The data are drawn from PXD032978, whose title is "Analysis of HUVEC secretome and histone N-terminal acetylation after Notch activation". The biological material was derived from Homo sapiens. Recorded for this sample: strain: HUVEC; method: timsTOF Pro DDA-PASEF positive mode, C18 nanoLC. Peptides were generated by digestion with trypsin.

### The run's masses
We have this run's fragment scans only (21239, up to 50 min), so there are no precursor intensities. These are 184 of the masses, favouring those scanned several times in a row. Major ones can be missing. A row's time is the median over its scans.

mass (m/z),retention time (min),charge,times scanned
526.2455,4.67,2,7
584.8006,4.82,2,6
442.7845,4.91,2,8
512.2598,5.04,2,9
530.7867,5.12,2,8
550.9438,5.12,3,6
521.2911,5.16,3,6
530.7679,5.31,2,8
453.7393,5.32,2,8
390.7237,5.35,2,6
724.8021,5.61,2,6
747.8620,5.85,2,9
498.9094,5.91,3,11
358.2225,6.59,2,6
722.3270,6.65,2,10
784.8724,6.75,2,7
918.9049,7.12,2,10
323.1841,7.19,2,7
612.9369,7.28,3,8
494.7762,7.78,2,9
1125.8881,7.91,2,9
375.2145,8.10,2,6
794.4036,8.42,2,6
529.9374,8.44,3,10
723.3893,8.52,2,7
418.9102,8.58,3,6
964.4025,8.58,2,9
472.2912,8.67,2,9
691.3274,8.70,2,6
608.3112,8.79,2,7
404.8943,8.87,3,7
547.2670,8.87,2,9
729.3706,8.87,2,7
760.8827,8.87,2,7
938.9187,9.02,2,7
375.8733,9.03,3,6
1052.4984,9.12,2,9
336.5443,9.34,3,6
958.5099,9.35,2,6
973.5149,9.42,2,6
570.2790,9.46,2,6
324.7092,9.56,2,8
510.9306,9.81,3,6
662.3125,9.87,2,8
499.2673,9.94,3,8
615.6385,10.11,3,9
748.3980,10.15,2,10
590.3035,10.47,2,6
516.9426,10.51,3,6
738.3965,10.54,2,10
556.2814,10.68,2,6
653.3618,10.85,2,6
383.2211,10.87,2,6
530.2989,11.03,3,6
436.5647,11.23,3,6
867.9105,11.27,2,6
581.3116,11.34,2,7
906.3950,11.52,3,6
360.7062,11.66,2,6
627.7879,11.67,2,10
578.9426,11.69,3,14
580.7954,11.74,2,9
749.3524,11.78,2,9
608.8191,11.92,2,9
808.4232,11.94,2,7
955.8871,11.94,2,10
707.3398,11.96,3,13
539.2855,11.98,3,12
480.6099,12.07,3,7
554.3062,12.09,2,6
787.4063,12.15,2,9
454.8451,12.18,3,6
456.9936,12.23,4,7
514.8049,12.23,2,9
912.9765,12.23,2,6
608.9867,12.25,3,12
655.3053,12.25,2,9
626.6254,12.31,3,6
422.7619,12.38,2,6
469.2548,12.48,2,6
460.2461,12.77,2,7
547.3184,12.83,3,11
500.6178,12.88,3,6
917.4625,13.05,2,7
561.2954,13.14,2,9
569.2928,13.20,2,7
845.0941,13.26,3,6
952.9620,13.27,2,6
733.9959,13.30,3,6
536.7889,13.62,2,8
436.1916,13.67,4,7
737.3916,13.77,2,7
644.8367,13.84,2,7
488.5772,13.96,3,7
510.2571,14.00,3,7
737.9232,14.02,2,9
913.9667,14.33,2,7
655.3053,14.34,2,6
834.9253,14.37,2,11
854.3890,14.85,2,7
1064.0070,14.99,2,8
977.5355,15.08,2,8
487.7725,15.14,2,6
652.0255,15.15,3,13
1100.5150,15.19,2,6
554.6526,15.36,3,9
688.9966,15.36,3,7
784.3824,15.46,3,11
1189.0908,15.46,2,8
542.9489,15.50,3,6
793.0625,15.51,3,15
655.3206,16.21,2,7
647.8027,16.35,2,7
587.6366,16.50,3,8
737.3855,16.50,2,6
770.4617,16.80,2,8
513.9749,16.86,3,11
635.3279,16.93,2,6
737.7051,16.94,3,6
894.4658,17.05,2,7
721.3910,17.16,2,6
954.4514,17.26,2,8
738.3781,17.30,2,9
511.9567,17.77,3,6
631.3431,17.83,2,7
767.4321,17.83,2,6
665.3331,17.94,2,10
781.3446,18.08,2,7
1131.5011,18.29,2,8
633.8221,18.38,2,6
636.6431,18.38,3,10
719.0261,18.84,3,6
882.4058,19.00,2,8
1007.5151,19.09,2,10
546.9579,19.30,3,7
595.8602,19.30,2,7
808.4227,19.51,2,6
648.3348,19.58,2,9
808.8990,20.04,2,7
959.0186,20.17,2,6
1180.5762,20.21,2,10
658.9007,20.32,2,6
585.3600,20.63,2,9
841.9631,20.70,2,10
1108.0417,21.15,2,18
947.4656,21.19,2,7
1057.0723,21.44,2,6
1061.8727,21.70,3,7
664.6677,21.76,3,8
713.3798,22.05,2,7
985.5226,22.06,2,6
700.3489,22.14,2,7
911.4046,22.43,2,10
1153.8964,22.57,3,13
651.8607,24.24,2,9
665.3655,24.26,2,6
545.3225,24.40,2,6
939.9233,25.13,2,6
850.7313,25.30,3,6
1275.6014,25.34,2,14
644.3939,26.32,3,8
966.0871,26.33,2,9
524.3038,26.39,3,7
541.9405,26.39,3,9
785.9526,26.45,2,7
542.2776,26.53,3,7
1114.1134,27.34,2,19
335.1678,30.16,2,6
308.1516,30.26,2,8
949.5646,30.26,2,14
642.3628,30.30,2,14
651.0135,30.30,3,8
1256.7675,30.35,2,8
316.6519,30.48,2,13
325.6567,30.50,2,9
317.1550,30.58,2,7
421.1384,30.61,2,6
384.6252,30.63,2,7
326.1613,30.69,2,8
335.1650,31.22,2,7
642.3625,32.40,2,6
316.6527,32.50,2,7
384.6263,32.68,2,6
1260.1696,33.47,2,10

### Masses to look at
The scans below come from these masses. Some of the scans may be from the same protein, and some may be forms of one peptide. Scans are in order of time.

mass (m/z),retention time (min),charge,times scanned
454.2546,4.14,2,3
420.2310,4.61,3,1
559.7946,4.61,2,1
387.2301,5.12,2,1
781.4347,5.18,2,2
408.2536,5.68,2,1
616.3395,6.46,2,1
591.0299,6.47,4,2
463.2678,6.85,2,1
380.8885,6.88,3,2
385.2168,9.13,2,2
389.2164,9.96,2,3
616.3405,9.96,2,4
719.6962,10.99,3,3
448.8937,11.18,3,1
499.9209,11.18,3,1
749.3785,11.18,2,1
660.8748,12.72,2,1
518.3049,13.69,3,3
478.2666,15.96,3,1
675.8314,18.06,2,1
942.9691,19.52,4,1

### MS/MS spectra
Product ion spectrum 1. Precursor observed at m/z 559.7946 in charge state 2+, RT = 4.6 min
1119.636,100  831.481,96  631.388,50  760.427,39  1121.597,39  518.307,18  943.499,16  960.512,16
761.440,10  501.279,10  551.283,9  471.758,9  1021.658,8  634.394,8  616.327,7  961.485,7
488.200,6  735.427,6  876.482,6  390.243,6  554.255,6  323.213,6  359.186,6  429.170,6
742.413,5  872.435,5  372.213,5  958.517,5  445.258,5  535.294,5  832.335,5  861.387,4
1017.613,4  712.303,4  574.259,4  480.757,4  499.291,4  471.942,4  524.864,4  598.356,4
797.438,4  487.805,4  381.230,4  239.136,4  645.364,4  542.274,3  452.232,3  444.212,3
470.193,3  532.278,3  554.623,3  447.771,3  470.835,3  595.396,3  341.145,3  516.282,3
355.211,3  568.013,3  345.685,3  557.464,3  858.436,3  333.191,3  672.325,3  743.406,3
Interpretation: SAEAELQSKR - 0.99
What each peak is:
1119.636,100(n/a)  831.481,96(y7)  631.388,50(y5)  760.427,39(y6)  1121.597,39(n/a)  518.307,18(y4)  943.499,16(y8-NH3)  960.512,16(y8)
761.440,10(n/a)  501.279,10(y4-NH3)  551.283,9(precursor-NH3^2)  471.758,9(y8-H2O^2)  1021.658,8(n/a)  634.394,8(n/a)  616.327,7(n/a)  961.485,7(n/a)
488.200,6(b5)  735.427,6(n/a)  876.482,6(n/a)  390.243,6(y3)  554.255,6(n/a)  323.213,6(n/a)  359.186,6(n/a)  429.170,6(n/a)
742.413,5(y6-H2O)  872.435,5(n/a)  372.213,5(y6-NH3^2)  958.517,5(n/a)  445.258,5(n/a)  535.294,5(n/a)  832.335,5(n/a)  861.387,4(n/a)
1017.613,4(n/a)  712.303,4(b7-NH3)  574.259,4(n/a)  480.757,4(y8^2)  499.291,4(n/a)  471.942,4(n/a)  524.864,4(n/a)  598.356,4(n/a)
797.438,4(n/a)  487.805,4(n/a)  381.230,4(n/a)  239.136,4(n/a)  645.364,4(n/a)  542.274,3(n/a)  452.232,3(n/a)  444.212,3(n/a)
470.193,3(b5-H2O)  532.278,3(n/a)  554.623,3(n/a)  447.771,3(n/a)  470.835,3(n/a)  595.396,3(n/a)  341.145,3(b4-H2O)  516.282,3(y9^2)
355.211,3(n/a)  568.013,3(n/a)  345.685,3(n/a)  557.464,3(n/a)  858.436,3(n/a)  333.191,3(n/a)  672.325,3(n/a)  743.406,3(y6-NH3)

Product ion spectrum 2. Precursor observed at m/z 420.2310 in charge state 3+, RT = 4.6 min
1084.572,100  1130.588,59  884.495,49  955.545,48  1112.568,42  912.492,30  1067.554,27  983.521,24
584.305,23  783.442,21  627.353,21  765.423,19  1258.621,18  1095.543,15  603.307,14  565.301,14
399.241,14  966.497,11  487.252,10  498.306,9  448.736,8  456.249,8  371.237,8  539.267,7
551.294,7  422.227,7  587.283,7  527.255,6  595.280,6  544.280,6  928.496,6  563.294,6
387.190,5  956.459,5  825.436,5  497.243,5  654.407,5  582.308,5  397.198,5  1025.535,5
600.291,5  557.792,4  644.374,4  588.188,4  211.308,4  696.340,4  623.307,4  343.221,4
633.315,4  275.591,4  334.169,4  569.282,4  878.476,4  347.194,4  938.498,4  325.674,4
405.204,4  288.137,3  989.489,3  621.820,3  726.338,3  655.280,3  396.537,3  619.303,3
Interpretation: RLEVEREAEK - 0.99
What each peak is:
1084.572,100(y9-H2O)  1130.588,59(n/a)  884.495,49(a7)  955.545,48(n/a)  1112.568,42(b9)  912.492,30(b7)  1067.554,27(n/a)  983.521,24(b8)
584.305,23(n/a)  783.442,21(b6)  627.353,21(b5)  765.423,19(b6-H2O)  1258.621,18(n/a)  1095.543,15(b9-NH3)  603.307,14(n/a)  565.301,14(n/a)
399.241,14(b3)  966.497,11(b8-NH3)  487.252,10(n/a)  498.306,9(b4)  448.736,8(n/a)  456.249,8(n/a)  371.237,8(a3)  539.267,7(n/a)
551.294,7(n/a)  422.227,7(n/a)  587.283,7(n/a)  527.255,6(n/a)  595.280,6(n/a)  544.280,6(n/a)  928.496,6(n/a)  563.294,6(n/a)
387.190,5(n/a)  956.459,5(n/a)  825.436,5(n/a)  497.243,5(n/a)  654.407,5(n/a)  582.308,5(n/a)  397.198,5(n/a)  1025.535,5(n/a)
600.291,5(n/a)  557.792,4(n/a)  644.374,4(n/a)  588.188,4(n/a)  211.308,4(n/a)  696.340,4(n/a)  623.307,4(n/a)  343.221,4(n/a)
633.315,4(n/a)  275.591,4(n/a)  334.169,4(n/a)  569.282,4(n/a)  878.476,4(n/a)  347.194,4(y3)  938.498,4(n/a)  325.674,4(n/a)
405.204,4(n/a)  288.137,3(n/a)  989.489,3(y8)  621.820,3(n/a)  726.338,3(n/a)  655.280,3(n/a)  396.537,3(n/a)  619.303,3(n/a)

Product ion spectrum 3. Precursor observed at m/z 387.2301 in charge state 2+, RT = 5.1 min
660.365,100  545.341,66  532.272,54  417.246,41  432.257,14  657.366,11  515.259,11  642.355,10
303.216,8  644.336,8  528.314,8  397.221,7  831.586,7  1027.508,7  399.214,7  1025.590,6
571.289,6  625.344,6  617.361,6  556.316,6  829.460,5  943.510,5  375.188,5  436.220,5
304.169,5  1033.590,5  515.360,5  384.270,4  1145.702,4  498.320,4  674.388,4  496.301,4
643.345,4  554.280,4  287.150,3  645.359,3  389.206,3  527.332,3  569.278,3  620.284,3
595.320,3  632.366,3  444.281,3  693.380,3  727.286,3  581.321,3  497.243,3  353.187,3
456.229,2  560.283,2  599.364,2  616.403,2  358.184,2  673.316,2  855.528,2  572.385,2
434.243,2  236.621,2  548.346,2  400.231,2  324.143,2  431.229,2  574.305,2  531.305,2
Interpretation: LKDQAAK - 0.85
What each peak is:
660.365,100(y6)  545.341,66(n/a)  532.272,54(y5)  417.246,41(y4)  432.257,14(n/a)  657.366,11(n/a)  515.259,11(n/a)  642.355,10(y6-H2O)
303.216,8(n/a)  644.336,8(n/a)  528.314,8(a5)  397.221,7(n/a)  831.586,7(n/a)  1027.508,7(n/a)  399.214,7(n/a)  1025.590,6(n/a)
571.289,6(n/a)  625.344,6(n/a)  617.361,6(n/a)  556.316,6(b5)  829.460,5(n/a)  943.510,5(n/a)  375.188,5(n/a)  436.220,5(n/a)
304.169,5(n/a)  1033.590,5(n/a)  515.360,5(n/a)  384.270,4(n/a)  1145.702,4(n/a)  498.320,4(n/a)  674.388,4(n/a)  496.301,4(n/a)
643.345,4(y6-NH3)  554.280,4(n/a)  287.150,3(n/a)  645.359,3(n/a)  389.206,3(n/a)  527.332,3(n/a)  569.278,3(n/a)  620.284,3(n/a)
595.320,3(n/a)  632.366,3(n/a)  444.281,3(n/a)  693.380,3(n/a)  727.286,3(n/a)  581.321,3(n/a)  497.243,3(n/a)  353.187,3(n/a)
456.229,2(n/a)  560.283,2(n/a)  599.364,2(n/a)  616.403,2(n/a)  358.184,2(n/a)  673.316,2(n/a)  855.528,2(n/a)  572.385,2(n/a)
434.243,2(n/a)  236.621,2(n/a)  548.346,2(n/a)  400.231,2(n/a)  324.143,2(n/a)  431.229,2(n/a)  574.305,2(n/a)  531.305,2(n/a)

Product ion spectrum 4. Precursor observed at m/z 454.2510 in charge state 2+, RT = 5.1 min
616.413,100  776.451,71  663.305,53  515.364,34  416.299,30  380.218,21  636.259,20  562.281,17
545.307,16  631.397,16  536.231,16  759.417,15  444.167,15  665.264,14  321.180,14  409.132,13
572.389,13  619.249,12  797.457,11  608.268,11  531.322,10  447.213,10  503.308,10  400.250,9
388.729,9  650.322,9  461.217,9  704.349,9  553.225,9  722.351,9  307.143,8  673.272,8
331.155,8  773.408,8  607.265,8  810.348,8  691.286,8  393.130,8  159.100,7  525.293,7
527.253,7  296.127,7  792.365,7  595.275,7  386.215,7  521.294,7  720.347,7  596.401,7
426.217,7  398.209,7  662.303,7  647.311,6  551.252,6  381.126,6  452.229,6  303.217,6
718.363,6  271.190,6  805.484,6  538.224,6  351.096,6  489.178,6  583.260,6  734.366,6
Interpretation: MC[Carbamidomethyl]TVIKR - 0.90
What each peak is:
616.413,100(y5)  776.451,71(y6)  663.305,53(n/a)  515.364,34(y4)  416.299,30(y3)  380.218,21(y6-NH3^2)  636.259,20(n/a)  562.281,17(n/a)
545.307,16(n/a)  631.397,16(n/a)  536.231,16(n/a)  759.417,15(y6-NH3)  444.167,15(n/a)  665.264,14(n/a)  321.180,14(n/a)  409.132,13(n/a)
572.389,13(n/a)  619.249,12(n/a)  797.457,11(n/a)  608.268,11(n/a)  531.322,10(n/a)  447.213,10(n/a)  503.308,10(n/a)  400.250,9(n/a)
388.729,9(y6^2)  650.322,9(n/a)  461.217,9(n/a)  704.349,9(n/a)  553.225,9(n/a)  722.351,9(n/a)  307.143,8(n/a)  673.272,8(n/a)
331.155,8(n/a)  773.408,8(n/a)  607.265,8(n/a)  810.348,8(n/a)  691.286,8(n/a)  393.130,8(b3)  159.100,7(n/a)  525.293,7(n/a)
527.253,7(n/a)  296.127,7(n/a)  792.365,7(n/a)  595.275,7(n/a)  386.215,7(n/a)  521.294,7(n/a)  720.347,7(n/a)  596.401,7(n/a)
426.217,7(n/a)  398.209,7(n/a)  662.303,7(n/a)  647.311,6(n/a)  551.252,6(n/a)  381.126,6(n/a)  452.229,6(n/a)  303.217,6(y2)
718.363,6(n/a)  271.190,6(n/a)  805.484,6(n/a)  538.224,6(n/a)  351.096,6(n/a)  489.178,6(n/a)  583.260,6(n/a)  734.366,6(n/a)

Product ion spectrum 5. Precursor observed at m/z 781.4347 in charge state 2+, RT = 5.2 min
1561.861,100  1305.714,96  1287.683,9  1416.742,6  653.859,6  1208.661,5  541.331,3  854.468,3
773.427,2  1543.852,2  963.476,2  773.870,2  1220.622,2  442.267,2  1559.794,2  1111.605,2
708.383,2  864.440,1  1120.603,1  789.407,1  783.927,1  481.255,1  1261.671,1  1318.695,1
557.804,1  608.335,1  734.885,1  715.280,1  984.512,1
Interpretation: AGKPPGAEPPSAAAKGR - 0.70
What each peak is:
1561.861,100(n/a)  1305.714,96(y14)  1287.683,9(y14-H2O)  1416.742,6(y15-NH3)  653.859,6(n/a)  1208.661,5(y13)  541.331,3(n/a)  854.468,3(y9)
773.427,2(n/a)  1543.852,2(n/a)  963.476,2(n/a)  773.870,2(n/a)  1220.622,2(n/a)  442.267,2(n/a)  1559.794,2(n/a)  1111.605,2(y12)
708.383,2(y15-H2O^2)  864.440,1(n/a)  1120.603,1(n/a)  789.407,1(n/a)  783.927,1(n/a)  481.255,1(n/a)  1261.671,1(n/a)  1318.695,1(n/a)
557.804,1(n/a)  608.335,1(n/a)  734.885,1(n/a)  715.280,1(n/a)  984.512,1(n/a)

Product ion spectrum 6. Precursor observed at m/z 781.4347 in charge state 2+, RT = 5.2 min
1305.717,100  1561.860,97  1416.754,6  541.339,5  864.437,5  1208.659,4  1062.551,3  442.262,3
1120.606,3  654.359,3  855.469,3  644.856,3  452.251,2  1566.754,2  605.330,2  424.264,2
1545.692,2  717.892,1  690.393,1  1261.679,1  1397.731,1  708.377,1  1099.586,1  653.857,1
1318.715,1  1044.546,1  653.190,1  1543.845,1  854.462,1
Interpretation: AGKPPGAEPPSAAAKGR - 0.60
What each peak is:
1305.717,100(y14)  1561.860,97(n/a)  1416.754,6(y15-NH3)  541.339,5(n/a)  864.437,5(n/a)  1208.659,4(y13)  1062.551,3(n/a)  442.262,3(n/a)
1120.606,3(n/a)  654.359,3(n/a)  855.469,3(n/a)  644.856,3(n/a)  452.251,2(n/a)  1566.754,2(n/a)  605.330,2(n/a)  424.264,2(n/a)
1545.692,2(n/a)  717.892,1(n/a)  690.393,1(n/a)  1261.679,1(n/a)  1397.731,1(n/a)  708.377,1(b8)  1099.586,1(n/a)  653.857,1(n/a)
1318.715,1(n/a)  1044.546,1(n/a)  653.190,1(n/a)  1543.845,1(n/a)  854.462,1(n/a)

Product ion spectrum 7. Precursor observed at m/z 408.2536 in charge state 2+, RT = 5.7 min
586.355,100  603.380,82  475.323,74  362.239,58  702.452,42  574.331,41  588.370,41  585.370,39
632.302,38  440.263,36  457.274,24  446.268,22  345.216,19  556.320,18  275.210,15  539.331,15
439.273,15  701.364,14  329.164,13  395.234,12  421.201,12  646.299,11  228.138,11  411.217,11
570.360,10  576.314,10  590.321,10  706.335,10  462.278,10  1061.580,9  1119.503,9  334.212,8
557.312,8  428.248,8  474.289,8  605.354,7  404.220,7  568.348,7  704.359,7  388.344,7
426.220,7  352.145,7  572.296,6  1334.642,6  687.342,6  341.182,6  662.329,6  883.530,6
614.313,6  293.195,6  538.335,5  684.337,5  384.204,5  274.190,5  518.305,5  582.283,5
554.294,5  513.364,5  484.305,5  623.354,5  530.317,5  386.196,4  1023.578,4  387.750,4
Interpretation: [Acetyl]-AVQISKK - 0.99
What each peak is:
586.355,100(y5-NH3)  603.380,82(y5)  475.323,74(y4)  362.239,58(y3)  702.452,42(y6)  574.331,41(n/a)  588.370,41(n/a)  585.370,39(y5-H2O)
632.302,38(n/a)  440.263,36(n/a)  457.274,24(internal QISK)  446.268,22(n/a)  345.216,19(y3-NH3)  556.320,18(n/a)  275.210,15(y2)  539.331,15(n/a)
439.273,15(n/a)  701.364,14(n/a)  329.164,13(n/a)  395.234,12(n/a)  421.201,12(n/a)  646.299,11(n/a)  228.138,11(n/a)  411.217,11(n/a)
570.360,10(n/a)  576.314,10(n/a)  590.321,10(n/a)  706.335,10(n/a)  462.278,10(n/a)  1061.580,9(n/a)  1119.503,9(n/a)  334.212,8(n/a)
557.312,8(n/a)  428.248,8(internal VQIS)  474.289,8(n/a)  605.354,7(n/a)  404.220,7(n/a)  568.348,7(n/a)  704.359,7(n/a)  388.344,7(n/a)
426.220,7(n/a)  352.145,7(n/a)  572.296,6(n/a)  1334.642,6(n/a)  687.342,6(n/a)  341.182,6(b3)  662.329,6(n/a)  883.530,6(n/a)
614.313,6(n/a)  293.195,6(n/a)  538.335,5(n/a)  684.337,5(n/a)  384.204,5(n/a)  274.190,5(n/a)  518.305,5(n/a)  582.283,5(n/a)
554.294,5(n/a)  513.364,5(n/a)  484.305,5(n/a)  623.354,5(n/a)  530.317,5(n/a)  386.196,4(n/a)  1023.578,4(n/a)  387.750,4(n/a)

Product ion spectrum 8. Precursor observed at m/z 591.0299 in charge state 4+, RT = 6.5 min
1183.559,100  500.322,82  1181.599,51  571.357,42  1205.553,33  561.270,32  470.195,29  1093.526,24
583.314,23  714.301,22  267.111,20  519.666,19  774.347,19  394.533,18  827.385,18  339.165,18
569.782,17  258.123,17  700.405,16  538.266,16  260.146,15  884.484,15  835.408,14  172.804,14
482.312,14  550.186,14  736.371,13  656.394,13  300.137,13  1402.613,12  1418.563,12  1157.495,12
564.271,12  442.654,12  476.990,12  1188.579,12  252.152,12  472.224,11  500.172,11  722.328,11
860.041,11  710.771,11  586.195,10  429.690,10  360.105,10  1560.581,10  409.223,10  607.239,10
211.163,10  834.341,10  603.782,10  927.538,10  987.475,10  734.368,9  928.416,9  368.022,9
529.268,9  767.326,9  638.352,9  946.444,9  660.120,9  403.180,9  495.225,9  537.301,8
Interpretation: MKLPEHPEGGEPEDDEAPAKGK - 0.90
What each peak is:
1183.559,100(n/a)  500.322,82(y5)  1181.599,51(n/a)  571.357,42(y6)  1205.553,33(b11)  561.270,32(n/a)  470.195,29(n/a)  1093.526,24(n/a)
583.314,23(n/a)  714.301,22(n/a)  267.111,20(n/a)  519.666,19(n/a)  774.347,19(n/a)  394.533,18(n/a)  827.385,18(n/a)  339.165,18(n/a)
569.782,17(y11-H2O^2)  258.123,17(n/a)  700.405,16(y7)  538.266,16(n/a)  260.146,15(b2)  884.484,15(n/a)  835.408,14(n/a)  172.804,14(n/a)
482.312,14(n/a)  550.186,14(n/a)  736.371,13(b6)  656.394,13(n/a)  300.137,13(n/a)  1402.613,12(n/a)  1418.563,12(n/a)  1157.495,12(n/a)
564.271,12(n/a)  442.654,12(n/a)  476.990,12(n/a)  1188.579,12(n/a)  252.152,12(n/a)  472.224,11(n/a)  500.172,11(n/a)  722.328,11(n/a)
860.041,11(n/a)  710.771,11(n/a)  586.195,10(n/a)  429.690,10(n/a)  360.105,10(n/a)  1560.581,10(n/a)  409.223,10(n/a)  607.239,10(n/a)
211.163,10(n/a)  834.341,10(n/a)  603.782,10(n/a)  927.538,10(n/a)  987.475,10(n/a)  734.368,9(n/a)  928.416,9(n/a)  368.022,9(n/a)
529.268,9(n/a)  767.326,9(n/a)  638.352,9(n/a)  946.444,9(n/a)  660.120,9(n/a)  403.180,9(n/a)  495.225,9(n/a)  537.301,8(n/a)

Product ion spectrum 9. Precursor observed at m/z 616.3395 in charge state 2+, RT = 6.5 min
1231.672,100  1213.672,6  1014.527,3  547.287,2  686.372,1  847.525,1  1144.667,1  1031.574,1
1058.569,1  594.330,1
Interpretation: SLVVFRNGDPK - 0.60
What each peak is:
1231.672,100(precursor)  1213.672,6(n/a)  1014.527,3(y9-NH3)  547.287,2(n/a)  686.372,1(n/a)  847.525,1(n/a)  1144.667,1(y10)  1031.574,1(y9)
1058.569,1(n/a)  594.330,1(n/a)

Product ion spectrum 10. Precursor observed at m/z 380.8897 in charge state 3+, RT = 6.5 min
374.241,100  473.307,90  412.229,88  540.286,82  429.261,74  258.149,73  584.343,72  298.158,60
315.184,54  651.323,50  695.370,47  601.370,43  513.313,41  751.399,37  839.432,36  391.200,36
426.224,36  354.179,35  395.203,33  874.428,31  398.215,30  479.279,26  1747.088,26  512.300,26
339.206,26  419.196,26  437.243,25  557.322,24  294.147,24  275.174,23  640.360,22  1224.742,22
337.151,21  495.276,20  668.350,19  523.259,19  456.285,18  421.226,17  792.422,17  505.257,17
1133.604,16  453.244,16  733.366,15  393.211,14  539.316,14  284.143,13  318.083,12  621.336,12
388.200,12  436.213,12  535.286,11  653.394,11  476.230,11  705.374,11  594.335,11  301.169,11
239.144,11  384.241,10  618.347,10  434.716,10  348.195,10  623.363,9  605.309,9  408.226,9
Interpretation: KWPQQVVQK - 0.99
What each peak is:
374.241,100(y3)  473.307,90(y4)  412.229,88(b3)  540.286,82(b4)  429.261,74(n/a)  258.149,73(y2-NH3)  584.343,72(y5-NH3)  298.158,60(b2-NH3)
315.184,54(b2)  651.323,50(b5-NH3)  695.370,47(n/a)  601.370,43(y5)  513.313,41(n/a)  751.399,37(n/a)  839.432,36(n/a)  391.200,36(n/a)
426.224,36(n/a)  354.179,35(internal PQQ)  395.203,33(b3-NH3)  874.428,31(n/a)  398.215,30(n/a)  479.279,26(n/a)  1747.088,26(n/a)  512.300,26(a4)
339.206,26(n/a)  419.196,26(n/a)  437.243,25(n/a)  557.322,24(n/a)  294.147,24(n/a)  275.174,23(y2)  640.360,22(a5)  1224.742,22(n/a)
337.151,21(n/a)  495.276,20(n/a)  668.350,19(b5)  523.259,19(b4-NH3)  456.285,18(y4-NH3)  421.226,17(n/a)  792.422,17(n/a)  505.257,17(n/a)
1133.604,16(n/a)  453.244,16(internal PQQV)  733.366,15(n/a)  393.211,14(n/a)  539.316,14(n/a)  284.143,13(n/a)  318.083,12(n/a)  621.336,12(n/a)
388.200,12(n/a)  436.213,12(n/a)  535.286,11(n/a)  653.394,11(n/a)  476.230,11(n/a)  705.374,11(n/a)  594.335,11(n/a)  301.169,11(n/a)
239.144,11(n/a)  384.241,10(a3)  618.347,10(n/a)  434.716,10(n/a)  348.195,10(n/a)  623.363,9(n/a)  605.309,9(n/a)  408.226,9(n/a)

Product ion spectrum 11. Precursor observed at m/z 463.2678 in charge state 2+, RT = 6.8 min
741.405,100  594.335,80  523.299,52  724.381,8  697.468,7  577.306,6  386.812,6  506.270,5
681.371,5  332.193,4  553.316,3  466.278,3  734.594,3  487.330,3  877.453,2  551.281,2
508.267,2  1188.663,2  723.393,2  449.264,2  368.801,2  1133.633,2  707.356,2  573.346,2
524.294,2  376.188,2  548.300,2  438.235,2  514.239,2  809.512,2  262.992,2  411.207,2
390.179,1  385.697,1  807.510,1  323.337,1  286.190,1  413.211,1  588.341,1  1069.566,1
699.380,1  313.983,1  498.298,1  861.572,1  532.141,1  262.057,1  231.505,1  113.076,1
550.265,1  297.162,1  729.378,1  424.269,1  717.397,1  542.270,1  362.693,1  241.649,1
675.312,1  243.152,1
Interpretation: AIFAGYKR - 0.99
What each peak is:
741.405,100(y6)  594.335,80(y5)  523.299,52(y4)  724.381,8(y6-NH3)  697.468,7(n/a)  577.306,6(y5-NH3)  386.812,6(n/a)  506.270,5(y4-NH3)
681.371,5(n/a)  332.193,4(b3)  553.316,3(n/a)  466.278,3(y3)  734.594,3(n/a)  487.330,3(n/a)  877.453,2(n/a)  551.281,2(n/a)
508.267,2(n/a)  1188.663,2(n/a)  723.393,2(n/a)  449.264,2(n/a)  368.801,2(n/a)  1133.633,2(n/a)  707.356,2(n/a)  573.346,2(n/a)
524.294,2(n/a)  376.188,2(n/a)  548.300,2(n/a)  438.235,2(n/a)  514.239,2(n/a)  809.512,2(n/a)  262.992,2(n/a)  411.207,2(n/a)
390.179,1(n/a)  385.697,1(n/a)  807.510,1(n/a)  323.337,1(n/a)  286.190,1(y2-NH3)  413.211,1(n/a)  588.341,1(n/a)  1069.566,1(n/a)
699.380,1(n/a)  313.983,1(n/a)  498.298,1(n/a)  861.572,1(n/a)  532.141,1(n/a)  262.057,1(n/a)  231.505,1(n/a)  113.076,1(n/a)
550.265,1(n/a)  297.162,1(n/a)  729.378,1(n/a)  424.269,1(n/a)  717.397,1(n/a)  542.270,1(n/a)  362.693,1(y6-NH3^2)  241.649,1(n/a)
675.312,1(n/a)  243.152,1(n/a)

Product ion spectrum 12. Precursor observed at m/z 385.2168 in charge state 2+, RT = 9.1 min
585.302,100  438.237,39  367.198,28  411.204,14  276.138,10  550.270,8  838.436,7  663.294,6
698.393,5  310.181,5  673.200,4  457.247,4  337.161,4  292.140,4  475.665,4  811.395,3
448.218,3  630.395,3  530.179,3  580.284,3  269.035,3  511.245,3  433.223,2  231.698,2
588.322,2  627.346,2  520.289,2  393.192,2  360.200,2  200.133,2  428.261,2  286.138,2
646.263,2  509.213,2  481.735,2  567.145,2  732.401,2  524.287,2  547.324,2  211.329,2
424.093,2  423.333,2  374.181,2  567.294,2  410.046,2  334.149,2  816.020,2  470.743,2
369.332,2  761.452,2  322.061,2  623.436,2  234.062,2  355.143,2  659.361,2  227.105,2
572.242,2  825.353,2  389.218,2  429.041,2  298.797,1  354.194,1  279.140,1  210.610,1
Against scan 11, this peptide measures about 156.10 Da lighter. Shifted by that mass: that scan's y3 to 310.181 (y2 here), y4 to 367.198 (y3 here), y5 to 438.237 (y4 here), y6 to 585.302 (y5 here).
Interpretation: AIFAGYK - 0.99
What each peak is:
585.302,100(y5)  438.237,39(y4)  367.198,28(y3)  411.204,14(n/a)  276.138,10(internal FAG)  550.270,8(n/a)  838.436,7(n/a)  663.294,6(n/a)
698.393,5(y6)  310.181,5(y2)  673.200,4(n/a)  457.247,4(n/a)  337.161,4(n/a)  292.140,4(n/a)  475.665,4(n/a)  811.395,3(n/a)
448.218,3(n/a)  630.395,3(n/a)  530.179,3(n/a)  580.284,3(n/a)  269.035,3(n/a)  511.245,3(n/a)  433.223,2(n/a)  231.698,2(n/a)
588.322,2(n/a)  627.346,2(n/a)  520.289,2(n/a)  393.192,2(n/a)  360.200,2(n/a)  200.133,2(n/a)  428.261,2(n/a)  286.138,2(n/a)
646.263,2(n/a)  509.213,2(n/a)  481.735,2(n/a)  567.145,2(n/a)  732.401,2(n/a)  524.287,2(n/a)  547.324,2(n/a)  211.329,2(n/a)
424.093,2(n/a)  423.333,2(n/a)  374.181,2(n/a)  567.294,2(n/a)  410.046,2(n/a)  334.149,2(n/a)  816.020,2(n/a)  470.743,2(n/a)
369.332,2(n/a)  761.452,2(n/a)  322.061,2(n/a)  623.436,2(n/a)  234.062,2(n/a)  355.143,2(n/a)  659.361,2(n/a)  227.105,2(n/a)
572.242,2(n/a)  825.353,2(n/a)  389.218,2(internal IFAG)  429.041,2(n/a)  298.797,1(n/a)  354.194,1(n/a)  279.140,1(n/a)  210.610,1(n/a)

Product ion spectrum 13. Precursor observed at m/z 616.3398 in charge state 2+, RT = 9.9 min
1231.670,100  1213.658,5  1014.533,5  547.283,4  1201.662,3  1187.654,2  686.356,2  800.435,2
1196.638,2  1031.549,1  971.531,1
Interpretation: SLVVFRNGDPK - 0.60
What each peak is:
1231.670,100(n/a)  1213.658,5(n/a)  1014.533,5(y9-NH3)  547.283,4(n/a)  1201.662,3(n/a)  1187.654,2(n/a)  686.356,2(y6)  800.435,2(n/a)
1196.638,2(n/a)  1031.549,1(y9)  971.531,1(n/a)

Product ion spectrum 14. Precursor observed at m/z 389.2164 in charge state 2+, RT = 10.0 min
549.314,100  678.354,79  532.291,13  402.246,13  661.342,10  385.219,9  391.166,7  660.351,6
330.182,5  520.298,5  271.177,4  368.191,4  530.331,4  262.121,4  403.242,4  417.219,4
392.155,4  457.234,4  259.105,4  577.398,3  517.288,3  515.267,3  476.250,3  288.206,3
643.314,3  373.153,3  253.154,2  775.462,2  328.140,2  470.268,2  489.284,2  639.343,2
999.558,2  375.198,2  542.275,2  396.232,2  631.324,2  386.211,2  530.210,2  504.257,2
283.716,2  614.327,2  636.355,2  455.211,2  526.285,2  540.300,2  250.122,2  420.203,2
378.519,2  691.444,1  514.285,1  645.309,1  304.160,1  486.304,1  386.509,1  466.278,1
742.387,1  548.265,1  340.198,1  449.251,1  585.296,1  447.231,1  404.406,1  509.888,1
Interpretation: VGVFNNK - 0.45
What each peak is:
549.314,100(n/a)  678.354,79(y6)  532.291,13(n/a)  402.246,13(n/a)  661.342,10(y6-NH3)  385.219,9(b4-H2O)  391.166,7(n/a)  660.351,6(n/a)
330.182,5(n/a)  520.298,5(n/a)  271.177,4(n/a)  368.191,4(n/a)  530.331,4(n/a)  262.121,4(n/a)  403.242,4(b4)  417.219,4(n/a)
392.155,4(n/a)  457.234,4(n/a)  259.105,4(n/a)  577.398,3(n/a)  517.288,3(n/a)  515.267,3(n/a)  476.250,3(n/a)  288.206,3(n/a)
643.314,3(n/a)  373.153,3(n/a)  253.154,2(n/a)  775.462,2(n/a)  328.140,2(n/a)  470.268,2(n/a)  489.284,2(n/a)  639.343,2(n/a)
999.558,2(n/a)  375.198,2(y3)  542.275,2(n/a)  396.232,2(n/a)  631.324,2(b6)  386.211,2(n/a)  530.210,2(n/a)  504.257,2(y4-H2O)
283.716,2(n/a)  614.327,2(n/a)  636.355,2(n/a)  455.211,2(n/a)  526.285,2(n/a)  540.300,2(n/a)  250.122,2(n/a)  420.203,2(n/a)
378.519,2(n/a)  691.444,1(n/a)  514.285,1(n/a)  645.309,1(n/a)  304.160,1(n/a)  486.304,1(n/a)  386.509,1(n/a)  466.278,1(n/a)
742.387,1(n/a)  548.265,1(n/a)  340.198,1(n/a)  449.251,1(n/a)  585.296,1(n/a)  447.231,1(n/a)  404.406,1(n/a)  509.888,1(n/a)

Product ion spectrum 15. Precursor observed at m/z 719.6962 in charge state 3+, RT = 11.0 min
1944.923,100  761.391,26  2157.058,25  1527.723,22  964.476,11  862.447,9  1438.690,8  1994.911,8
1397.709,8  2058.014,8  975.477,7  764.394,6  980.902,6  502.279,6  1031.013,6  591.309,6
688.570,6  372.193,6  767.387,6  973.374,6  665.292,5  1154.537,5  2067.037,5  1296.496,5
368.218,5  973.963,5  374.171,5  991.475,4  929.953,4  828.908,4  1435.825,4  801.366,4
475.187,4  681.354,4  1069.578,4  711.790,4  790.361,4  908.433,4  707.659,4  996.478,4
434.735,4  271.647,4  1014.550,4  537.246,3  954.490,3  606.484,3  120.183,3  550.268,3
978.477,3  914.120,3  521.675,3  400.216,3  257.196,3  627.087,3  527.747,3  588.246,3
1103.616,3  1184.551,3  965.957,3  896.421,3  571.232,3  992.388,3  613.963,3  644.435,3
Interpretation: VLSTTKPFEYETPEMEKK - 0.90
What each peak is:
1944.923,100(y16)  761.391,26(y6)  2157.058,25(n/a)  1527.723,22(y12)  964.476,11(n/a)  862.447,9(y7)  1438.690,8(n/a)  1994.911,8(n/a)
1397.709,8(n/a)  2058.014,8(y17)  975.477,7(n/a)  764.394,6(n/a)  980.902,6(n/a)  502.279,6(b5)  1031.013,6(n/a)  591.309,6(n/a)
688.570,6(n/a)  372.193,6(y6-H2O^2)  767.387,6(n/a)  973.374,6(n/a)  665.292,5(n/a)  1154.537,5(y9)  2067.037,5(n/a)  1296.496,5(n/a)
368.218,5(n/a)  973.963,5(n/a)  374.171,5(internal PFE)  991.475,4(y8)  929.953,4(n/a)  828.908,4(n/a)  1435.825,4(n/a)  801.366,4(n/a)
475.187,4(n/a)  681.354,4(n/a)  1069.578,4(n/a)  711.790,4(n/a)  790.361,4(n/a)  908.433,4(n/a)  707.659,4(n/a)  996.478,4(n/a)
434.735,4(n/a)  271.647,4(n/a)  1014.550,4(n/a)  537.246,3(n/a)  954.490,3(n/a)  606.484,3(n/a)  120.183,3(n/a)  550.268,3(n/a)
978.477,3(n/a)  914.120,3(n/a)  521.675,3(n/a)  400.216,3(n/a)  257.196,3(y2-H2O)  627.087,3(n/a)  527.747,3(n/a)  588.246,3(n/a)
1103.616,3(n/a)  1184.551,3(n/a)  965.957,3(n/a)  896.421,3(n/a)  571.232,3(n/a)  992.388,3(n/a)  613.963,3(n/a)  644.435,3(n/a)

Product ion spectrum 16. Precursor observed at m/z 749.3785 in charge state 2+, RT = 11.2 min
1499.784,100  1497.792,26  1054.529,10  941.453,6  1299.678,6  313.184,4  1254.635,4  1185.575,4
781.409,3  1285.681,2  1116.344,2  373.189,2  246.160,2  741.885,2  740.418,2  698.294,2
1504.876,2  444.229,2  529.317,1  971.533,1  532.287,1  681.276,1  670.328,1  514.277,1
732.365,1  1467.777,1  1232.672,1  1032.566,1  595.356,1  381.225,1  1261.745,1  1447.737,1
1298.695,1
Interpretation: AQIMLC[Carbamidomethyl]GEITHPK - 0.99
What each peak is:
1499.784,100(n/a)  1497.792,26(n/a)  1054.529,10(y9)  941.453,6(y8)  1299.678,6(n/a)  313.184,4(b3)  1254.635,4(n/a)  1185.575,4(y10)
781.409,3(y7)  1285.681,2(n/a)  1116.344,2(n/a)  373.189,2(n/a)  246.160,2(n/a)  741.885,2(n/a)  740.418,2(n/a)  698.294,2(n/a)
1504.876,2(n/a)  444.229,2(b4)  529.317,1(n/a)  971.533,1(n/a)  532.287,1(n/a)  681.276,1(n/a)  670.328,1(n/a)  514.277,1(n/a)
732.365,1(n/a)  1467.777,1(n/a)  1232.672,1(n/a)  1032.566,1(n/a)  595.356,1(y5)  381.225,1(y3)  1261.745,1(n/a)  1447.737,1(n/a)
1298.695,1(n/a)

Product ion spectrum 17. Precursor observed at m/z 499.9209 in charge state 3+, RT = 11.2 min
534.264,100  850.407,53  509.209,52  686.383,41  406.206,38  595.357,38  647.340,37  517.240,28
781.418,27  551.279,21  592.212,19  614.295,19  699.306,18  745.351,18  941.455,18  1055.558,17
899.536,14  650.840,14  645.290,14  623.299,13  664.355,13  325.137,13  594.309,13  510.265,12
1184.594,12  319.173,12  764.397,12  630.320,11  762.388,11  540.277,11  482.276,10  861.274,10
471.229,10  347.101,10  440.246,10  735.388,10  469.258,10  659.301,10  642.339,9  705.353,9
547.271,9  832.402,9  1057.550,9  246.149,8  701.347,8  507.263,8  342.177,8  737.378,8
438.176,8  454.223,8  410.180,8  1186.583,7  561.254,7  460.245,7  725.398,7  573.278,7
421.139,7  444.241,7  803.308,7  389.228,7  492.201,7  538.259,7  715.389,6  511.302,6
The same neutral mass as scan 16, at another charge and at about the same time. Shared peaks include scan 16's y5, y7 and y8.
Interpretation: AQIMLC[Carbamidomethyl]GEITHPK - 0.70
What each peak is:
534.264,100(n/a)  850.407,53(n/a)  509.209,52(n/a)  686.383,41(n/a)  406.206,38(n/a)  595.357,38(y5)  647.340,37(n/a)  517.240,28(n/a)
781.418,27(y7)  551.279,21(n/a)  592.212,19(n/a)  614.295,19(n/a)  699.306,18(n/a)  745.351,18(n/a)  941.455,18(y8)  1055.558,17(n/a)
899.536,14(n/a)  650.840,14(n/a)  645.290,14(n/a)  623.299,13(n/a)  664.355,13(n/a)  325.137,13(n/a)  594.309,13(n/a)  510.265,12(n/a)
1184.594,12(n/a)  319.173,12(n/a)  764.397,12(y7-NH3)  630.320,11(n/a)  762.388,11(n/a)  540.277,11(b5-NH3)  482.276,10(y4)  861.274,10(n/a)
471.229,10(y8^2)  347.101,10(n/a)  440.246,10(n/a)  735.388,10(n/a)  469.258,10(n/a)  659.301,10(n/a)  642.339,9(n/a)  705.353,9(y12-NH3^2)
547.271,9(n/a)  832.402,9(n/a)  1057.550,9(n/a)  246.149,8(n/a)  701.347,8(n/a)  507.263,8(n/a)  342.177,8(n/a)  737.378,8(n/a)
438.176,8(n/a)  454.223,8(n/a)  410.180,8(n/a)  1186.583,7(n/a)  561.254,7(n/a)  460.245,7(n/a)  725.398,7(n/a)  573.278,7(n/a)
421.139,7(n/a)  444.241,7(n/a)  803.308,7(n/a)  389.228,7(n/a)  492.201,7(n/a)  538.259,7(n/a)  715.389,6(n/a)  511.302,6(n/a)

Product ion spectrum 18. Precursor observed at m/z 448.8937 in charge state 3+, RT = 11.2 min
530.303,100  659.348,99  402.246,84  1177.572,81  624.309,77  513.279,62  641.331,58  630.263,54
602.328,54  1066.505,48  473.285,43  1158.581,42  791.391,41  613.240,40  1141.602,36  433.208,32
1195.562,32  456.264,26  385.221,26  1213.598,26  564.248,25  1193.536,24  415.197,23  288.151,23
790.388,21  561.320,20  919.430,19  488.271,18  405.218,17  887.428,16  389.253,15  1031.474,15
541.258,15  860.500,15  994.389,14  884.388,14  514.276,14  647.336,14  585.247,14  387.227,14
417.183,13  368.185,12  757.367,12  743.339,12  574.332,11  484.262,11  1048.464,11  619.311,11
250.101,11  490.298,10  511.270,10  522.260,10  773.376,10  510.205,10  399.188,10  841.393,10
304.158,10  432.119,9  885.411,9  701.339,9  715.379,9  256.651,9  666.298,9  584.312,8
Interpretation: WGRDDIENIAR - 0.90
What each peak is:
530.303,100(n/a)  659.348,99(n/a)  402.246,84(n/a)  1177.572,81(n/a)  624.309,77(n/a)  513.279,62(n/a)  641.331,58(n/a)  630.263,54(b5)
602.328,54(y5)  1066.505,48(n/a)  473.285,43(y4)  1158.581,42(y10)  791.391,41(n/a)  613.240,40(b5-NH3)  1141.602,36(n/a)  433.208,32(n/a)
1195.562,32(n/a)  456.264,26(y4-NH3)  385.221,26(n/a)  1213.598,26(n/a)  564.248,25(n/a)  1193.536,24(n/a)  415.197,23(n/a)  288.151,23(n/a)
790.388,21(n/a)  561.320,20(n/a)  919.430,19(n/a)  488.271,18(n/a)  405.218,17(n/a)  887.428,16(n/a)  389.253,15(n/a)  1031.474,15(n/a)
541.258,15(b9-H2O^2)  860.500,15(n/a)  994.389,14(n/a)  884.388,14(n/a)  514.276,14(n/a)  647.336,14(n/a)  585.247,14(n/a)  387.227,14(n/a)
417.183,13(n/a)  368.185,12(n/a)  757.367,12(n/a)  743.339,12(b6)  574.332,11(n/a)  484.262,11(n/a)  1048.464,11(n/a)  619.311,11(n/a)
250.101,11(n/a)  490.298,10(n/a)  511.270,10(n/a)  522.260,10(n/a)  773.376,10(n/a)  510.205,10(n/a)  399.188,10(n/a)  841.393,10(n/a)
304.158,10(n/a)  432.119,9(n/a)  885.411,9(n/a)  701.339,9(n/a)  715.379,9(n/a)  256.651,9(n/a)  666.298,9(n/a)  584.312,8(y5-H2O)

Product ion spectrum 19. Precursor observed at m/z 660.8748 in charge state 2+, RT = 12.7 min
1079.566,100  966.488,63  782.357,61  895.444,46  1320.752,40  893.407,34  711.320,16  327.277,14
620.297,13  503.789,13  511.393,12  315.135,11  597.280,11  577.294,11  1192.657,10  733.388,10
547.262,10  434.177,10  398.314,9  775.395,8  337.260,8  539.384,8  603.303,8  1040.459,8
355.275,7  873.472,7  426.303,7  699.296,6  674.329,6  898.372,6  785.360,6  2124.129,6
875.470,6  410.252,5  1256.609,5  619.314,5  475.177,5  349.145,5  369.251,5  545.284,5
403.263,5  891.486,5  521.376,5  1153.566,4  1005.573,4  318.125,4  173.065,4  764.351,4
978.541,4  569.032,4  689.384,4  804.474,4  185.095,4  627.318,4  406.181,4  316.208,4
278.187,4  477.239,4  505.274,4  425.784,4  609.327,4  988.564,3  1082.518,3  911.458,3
Interpretation: KIIAIANYVC[Carbamidomethyl]R - 0.99
What each peak is:
1079.566,100(y9)  966.488,63(y8)  782.357,61(y6)  895.444,46(y7)  1320.752,40(precursor)  893.407,34(n/a)  711.320,16(y5)  327.277,14(a3)
620.297,13(n/a)  503.789,13(n/a)  511.393,12(a5)  315.135,11(n/a)  597.280,11(y4)  577.294,11(n/a)  1192.657,10(y10)  733.388,10(n/a)
547.262,10(n/a)  434.177,10(n/a)  398.314,9(a4)  775.395,8(n/a)  337.260,8(b3-H2O)  539.384,8(b5)  603.303,8(n/a)  1040.459,8(n/a)
355.275,7(b3)  873.472,7(n/a)  426.303,7(b4)  699.296,6(n/a)  674.329,6(n/a)  898.372,6(n/a)  785.360,6(n/a)  2124.129,6(n/a)
875.470,6(n/a)  410.252,5(n/a)  1256.609,5(n/a)  619.314,5(n/a)  475.177,5(n/a)  349.145,5(n/a)  369.251,5(internal IAIA)  545.284,5(n/a)
403.263,5(n/a)  891.486,5(n/a)  521.376,5(b5-H2O)  1153.566,4(n/a)  1005.573,4(n/a)  318.125,4(y2-NH3)  173.065,4(n/a)  764.351,4(n/a)
978.541,4(n/a)  569.032,4(n/a)  689.384,4(n/a)  804.474,4(n/a)  185.095,4(n/a)  627.318,4(n/a)  406.181,4(n/a)  316.208,4(n/a)
278.187,4(n/a)  477.239,4(n/a)  505.274,4(n/a)  425.784,4(n/a)  609.327,4(n/a)  988.564,3(n/a)  1082.518,3(n/a)  911.458,3(n/a)

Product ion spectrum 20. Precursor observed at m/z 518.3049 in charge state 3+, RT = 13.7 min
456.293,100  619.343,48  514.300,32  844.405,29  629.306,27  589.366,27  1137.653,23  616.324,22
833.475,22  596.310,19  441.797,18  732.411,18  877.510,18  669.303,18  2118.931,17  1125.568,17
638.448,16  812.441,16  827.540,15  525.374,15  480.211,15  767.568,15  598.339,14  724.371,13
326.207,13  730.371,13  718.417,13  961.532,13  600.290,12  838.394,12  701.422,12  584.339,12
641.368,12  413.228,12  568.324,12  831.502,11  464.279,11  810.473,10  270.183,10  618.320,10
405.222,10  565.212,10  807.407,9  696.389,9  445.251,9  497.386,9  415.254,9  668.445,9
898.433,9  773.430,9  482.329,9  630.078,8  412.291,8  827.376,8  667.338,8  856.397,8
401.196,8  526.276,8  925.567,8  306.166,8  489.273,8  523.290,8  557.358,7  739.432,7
Interpretation: AKLVILANNC[Carbamidomethyl]PALR - 0.99
What each peak is:
456.293,100(y4)  619.343,48(n/a)  514.300,32(n/a)  844.405,29(y7)  629.306,27(n/a)  589.366,27(n/a)  1137.653,23(n/a)  616.324,22(y5)
833.475,22(n/a)  596.310,19(n/a)  441.797,18(n/a)  732.411,18(n/a)  877.510,18(n/a)  669.303,18(n/a)  2118.931,17(n/a)  1125.568,17(n/a)
638.448,16(b6)  812.441,16(n/a)  827.540,15(n/a)  525.374,15(b5)  480.211,15(n/a)  767.568,15(n/a)  598.339,14(n/a)  724.371,13(n/a)
326.207,13(n/a)  730.371,13(y6)  718.417,13(n/a)  961.532,13(n/a)  600.290,12(n/a)  838.394,12(n/a)  701.422,12(n/a)  584.339,12(n/a)
641.368,12(n/a)  413.228,12(n/a)  568.324,12(n/a)  831.502,11(n/a)  464.279,11(n/a)  810.473,10(n/a)  270.183,10(n/a)  618.320,10(n/a)
405.222,10(n/a)  565.212,10(n/a)  807.407,9(n/a)  696.389,9(n/a)  445.251,9(n/a)  497.386,9(n/a)  415.254,9(n/a)  668.445,9(n/a)
898.433,9(y8-NH3)  773.430,9(n/a)  482.329,9(n/a)  630.078,8(n/a)  412.291,8(b4)  827.376,8(y7-NH3)  667.338,8(n/a)  856.397,8(n/a)
401.196,8(n/a)  526.276,8(n/a)  925.567,8(n/a)  306.166,8(n/a)  489.273,8(n/a)  523.290,8(n/a)  557.358,7(n/a)  739.432,7(n/a)

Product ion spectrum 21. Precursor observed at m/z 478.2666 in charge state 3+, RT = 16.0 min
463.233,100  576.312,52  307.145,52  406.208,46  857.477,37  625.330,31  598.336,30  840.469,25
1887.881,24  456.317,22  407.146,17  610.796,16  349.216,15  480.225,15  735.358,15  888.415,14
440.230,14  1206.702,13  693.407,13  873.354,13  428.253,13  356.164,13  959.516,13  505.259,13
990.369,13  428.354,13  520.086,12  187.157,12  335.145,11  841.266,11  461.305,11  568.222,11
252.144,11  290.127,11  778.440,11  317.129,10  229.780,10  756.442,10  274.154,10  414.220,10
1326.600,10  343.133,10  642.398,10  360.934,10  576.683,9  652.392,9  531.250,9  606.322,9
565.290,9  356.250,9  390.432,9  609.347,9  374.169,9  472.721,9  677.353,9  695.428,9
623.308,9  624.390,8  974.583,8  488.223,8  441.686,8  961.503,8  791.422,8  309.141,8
Interpretation: TIKLWNTLGVC[Carbamidomethyl]K - 0.90
What each peak is:
463.233,100(y4)  576.312,52(y5)  307.145,52(y2)  406.208,46(y3)  857.477,37(b7)  625.330,31(n/a)  598.336,30(n/a)  840.469,25(b7-NH3)
1887.881,24(n/a)  456.317,22(b4)  407.146,17(n/a)  610.796,16(n/a)  349.216,15(n/a)  480.225,15(n/a)  735.358,15(n/a)  888.415,14(n/a)
440.230,14(n/a)  1206.702,13(n/a)  693.407,13(n/a)  873.354,13(n/a)  428.253,13(n/a)  356.164,13(n/a)  959.516,13(n/a)  505.259,13(n/a)
990.369,13(n/a)  428.354,13(n/a)  520.086,12(n/a)  187.157,12(n/a)  335.145,11(n/a)  841.266,11(n/a)  461.305,11(n/a)  568.222,11(n/a)
252.144,11(n/a)  290.127,11(n/a)  778.440,11(n/a)  317.129,10(internal GVC[Carbamidomethyl])  229.780,10(n/a)  756.442,10(b6)  274.154,10(n/a)  414.220,10(n/a)
1326.600,10(n/a)  343.133,10(n/a)  642.398,10(b5)  360.934,10(n/a)  576.683,9(n/a)  652.392,9(n/a)  531.250,9(n/a)  606.322,9(n/a)
565.290,9(n/a)  356.250,9(n/a)  390.432,9(n/a)  609.347,9(n/a)  374.169,9(n/a)  472.721,9(n/a)  677.353,9(y6)  695.428,9(n/a)
623.308,9(n/a)  624.390,8(b5-H2O)  974.583,8(n/a)  488.223,8(n/a)  441.686,8(n/a)  961.503,8(n/a)  791.422,8(y7)  309.141,8(n/a)

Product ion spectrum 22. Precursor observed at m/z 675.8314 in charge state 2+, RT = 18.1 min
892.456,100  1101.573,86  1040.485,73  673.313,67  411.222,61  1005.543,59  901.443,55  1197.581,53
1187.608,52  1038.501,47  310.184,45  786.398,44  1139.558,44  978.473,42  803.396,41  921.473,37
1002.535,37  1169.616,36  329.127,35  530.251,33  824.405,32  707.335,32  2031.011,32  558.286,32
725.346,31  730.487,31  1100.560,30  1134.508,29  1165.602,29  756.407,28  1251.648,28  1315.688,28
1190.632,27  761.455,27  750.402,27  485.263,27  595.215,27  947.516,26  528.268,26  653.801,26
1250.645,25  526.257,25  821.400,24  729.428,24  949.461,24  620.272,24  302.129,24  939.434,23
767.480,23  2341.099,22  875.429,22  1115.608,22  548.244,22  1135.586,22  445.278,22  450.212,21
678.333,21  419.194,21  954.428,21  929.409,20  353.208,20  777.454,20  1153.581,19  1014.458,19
Interpretation: YSSLNLFDTYK - 0.99
What each peak is:
892.456,100(n/a)  1101.573,86(n/a)  1040.485,73(n/a)  673.313,67(y5)  411.222,61(y3)  1005.543,59(n/a)  901.443,55(n/a)  1197.581,53(n/a)
1187.608,52(y10)  1038.501,47(n/a)  310.184,45(n/a)  786.398,44(y6)  1139.558,44(n/a)  978.473,42(n/a)  803.396,41(n/a)  921.473,37(n/a)
1002.535,37(n/a)  1169.616,36(n/a)  329.127,35(n/a)  530.251,33(n/a)  824.405,32(n/a)  707.335,32(n/a)  2031.011,32(n/a)  558.286,32(n/a)
725.346,31(n/a)  730.487,31(n/a)  1100.560,30(y9)  1134.508,29(n/a)  1165.602,29(n/a)  756.407,28(n/a)  1251.648,28(n/a)  1315.688,28(n/a)
1190.632,27(n/a)  761.455,27(n/a)  750.402,27(n/a)  485.263,27(n/a)  595.215,27(n/a)  947.516,26(n/a)  528.268,26(n/a)  653.801,26(n/a)
1250.645,25(n/a)  526.257,25(y4)  821.400,24(n/a)  729.428,24(n/a)  949.461,24(n/a)  620.272,24(n/a)  302.129,24(n/a)  939.434,23(n/a)
767.480,23(n/a)  2341.099,22(n/a)  875.429,22(n/a)  1115.608,22(n/a)  548.244,22(b5-NH3)  1135.586,22(n/a)  445.278,22(n/a)  450.212,21(n/a)
678.333,21(b6)  419.194,21(n/a)  954.428,21(n/a)  929.409,20(n/a)  353.208,20(n/a)  777.454,20(n/a)  1153.581,19(n/a)  1014.458,19(n/a)

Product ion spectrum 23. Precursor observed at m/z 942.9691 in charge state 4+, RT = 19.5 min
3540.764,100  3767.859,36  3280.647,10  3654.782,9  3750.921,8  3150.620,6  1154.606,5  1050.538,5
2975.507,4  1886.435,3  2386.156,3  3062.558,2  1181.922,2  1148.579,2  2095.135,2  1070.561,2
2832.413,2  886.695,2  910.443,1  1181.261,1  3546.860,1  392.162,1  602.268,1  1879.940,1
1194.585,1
Interpretation: IN[Deamidated]PYMSSPC[Carbamidomethyl]HIEMILTEKEQIVPKPEEEVAQK - 0.60; else INPYMSSPC[Carbamidomethyl]HIEMILTEKEQIVPKPEEEVAQK at M+1 - 0.25
Either deamidation, or the instrument picked a heavier isotope.
What each peak is (first sequence):
3540.764,100(y30)  3767.859,36(n/a)  3280.647,10(y28)  3654.782,9(n/a)  3750.921,8(n/a)  3150.620,6(n/a)  1154.606,5(y10)  1050.538,5(y27^3)
2975.507,4(y25)  1886.435,3(n/a)  2386.156,3(n/a)  3062.558,2(y26)  1181.922,2(n/a)  1148.579,2(y29^3)  2095.135,2(y18)  1070.561,2(n/a)
2832.413,2(n/a)  886.695,2(n/a)  910.443,1(n/a)  1181.261,1(n/a)  3546.860,1(n/a)  392.162,1(n/a)  602.268,1(b5-H2O)  1879.940,1(n/a)
1194.585,1(n/a)

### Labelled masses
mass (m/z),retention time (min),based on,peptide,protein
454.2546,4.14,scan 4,MC[Carbamidomethyl]TVIKR,GTPBP4
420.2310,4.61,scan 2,RLEVEREAEK,LRRC59
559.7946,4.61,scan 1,SAEAELQSKR,PLEC
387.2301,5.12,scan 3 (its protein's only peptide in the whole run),LKDQAAK,TEAD4 (rests on one peptide)
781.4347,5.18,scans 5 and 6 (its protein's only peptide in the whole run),AGKPPGAEPPSAAAKGR (uncertain),"MTCL1, if the peptide is right (rests on one peptide)"
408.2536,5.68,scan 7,[Acetyl]-AVQISKK,RPS3
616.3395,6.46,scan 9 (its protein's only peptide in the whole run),SLVVFRNGDPK (uncertain),"RP1, if the peptide is right (rests on one peptide)"
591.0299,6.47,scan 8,MKLPEHPEGGEPEDDEAPAKGK,LYAR
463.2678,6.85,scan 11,AIFAGYKR,RPL35A
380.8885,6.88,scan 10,KWPQQVVQK,HMGA2
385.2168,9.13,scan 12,AIFAGYK,RPL35A
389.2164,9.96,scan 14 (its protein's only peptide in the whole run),VGVFNNK (only a guess),"CNTN4 (or a close relative), if the peptide is right (rests on one peptide)"
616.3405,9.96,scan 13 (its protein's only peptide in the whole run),SLVVFRNGDPK (uncertain),"RP1, if the peptide is right (rests on one peptide)"
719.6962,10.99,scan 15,VLSTTKPFEYETPEMEKK,IFI16
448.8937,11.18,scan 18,WGRDDIENIAR,SMARCA5
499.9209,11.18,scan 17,AQIMLC[Carbamidomethyl]GEITHPK (uncertain),"SPATS2L, if the peptide is right"
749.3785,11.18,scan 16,AQIMLC[Carbamidomethyl]GEITHPK,SPATS2L
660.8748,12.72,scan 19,KIIAIANYVC[Carbamidomethyl]R,IFI16
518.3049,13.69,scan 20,AKLVILANNC[Carbamidomethyl]PALR,RPL30
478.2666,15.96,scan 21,TIKLWNTLGVC[Carbamidomethyl]K,RACK1
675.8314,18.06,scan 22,YSSLNLFDTYK,PRRC2A
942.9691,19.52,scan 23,IN[Deamidated]PYMSSPC[Carbamidomethyl]HIEMILTEKEQIVPKPEEEVAQK (uncertain),RPL17

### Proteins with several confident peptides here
- Scans 11 and 12: 2 peptides of Large ribosomal subunit protein eL33 (RPL35A, P18077). These scans cover residues 9-16 of its 110 residues.
- Scans 15 and 19: 2 peptides of Gamma-interferon-inducible protein 16 (IFI16, Q16666). These scans cover residues 209-226 and 628-638 of its 785 residues.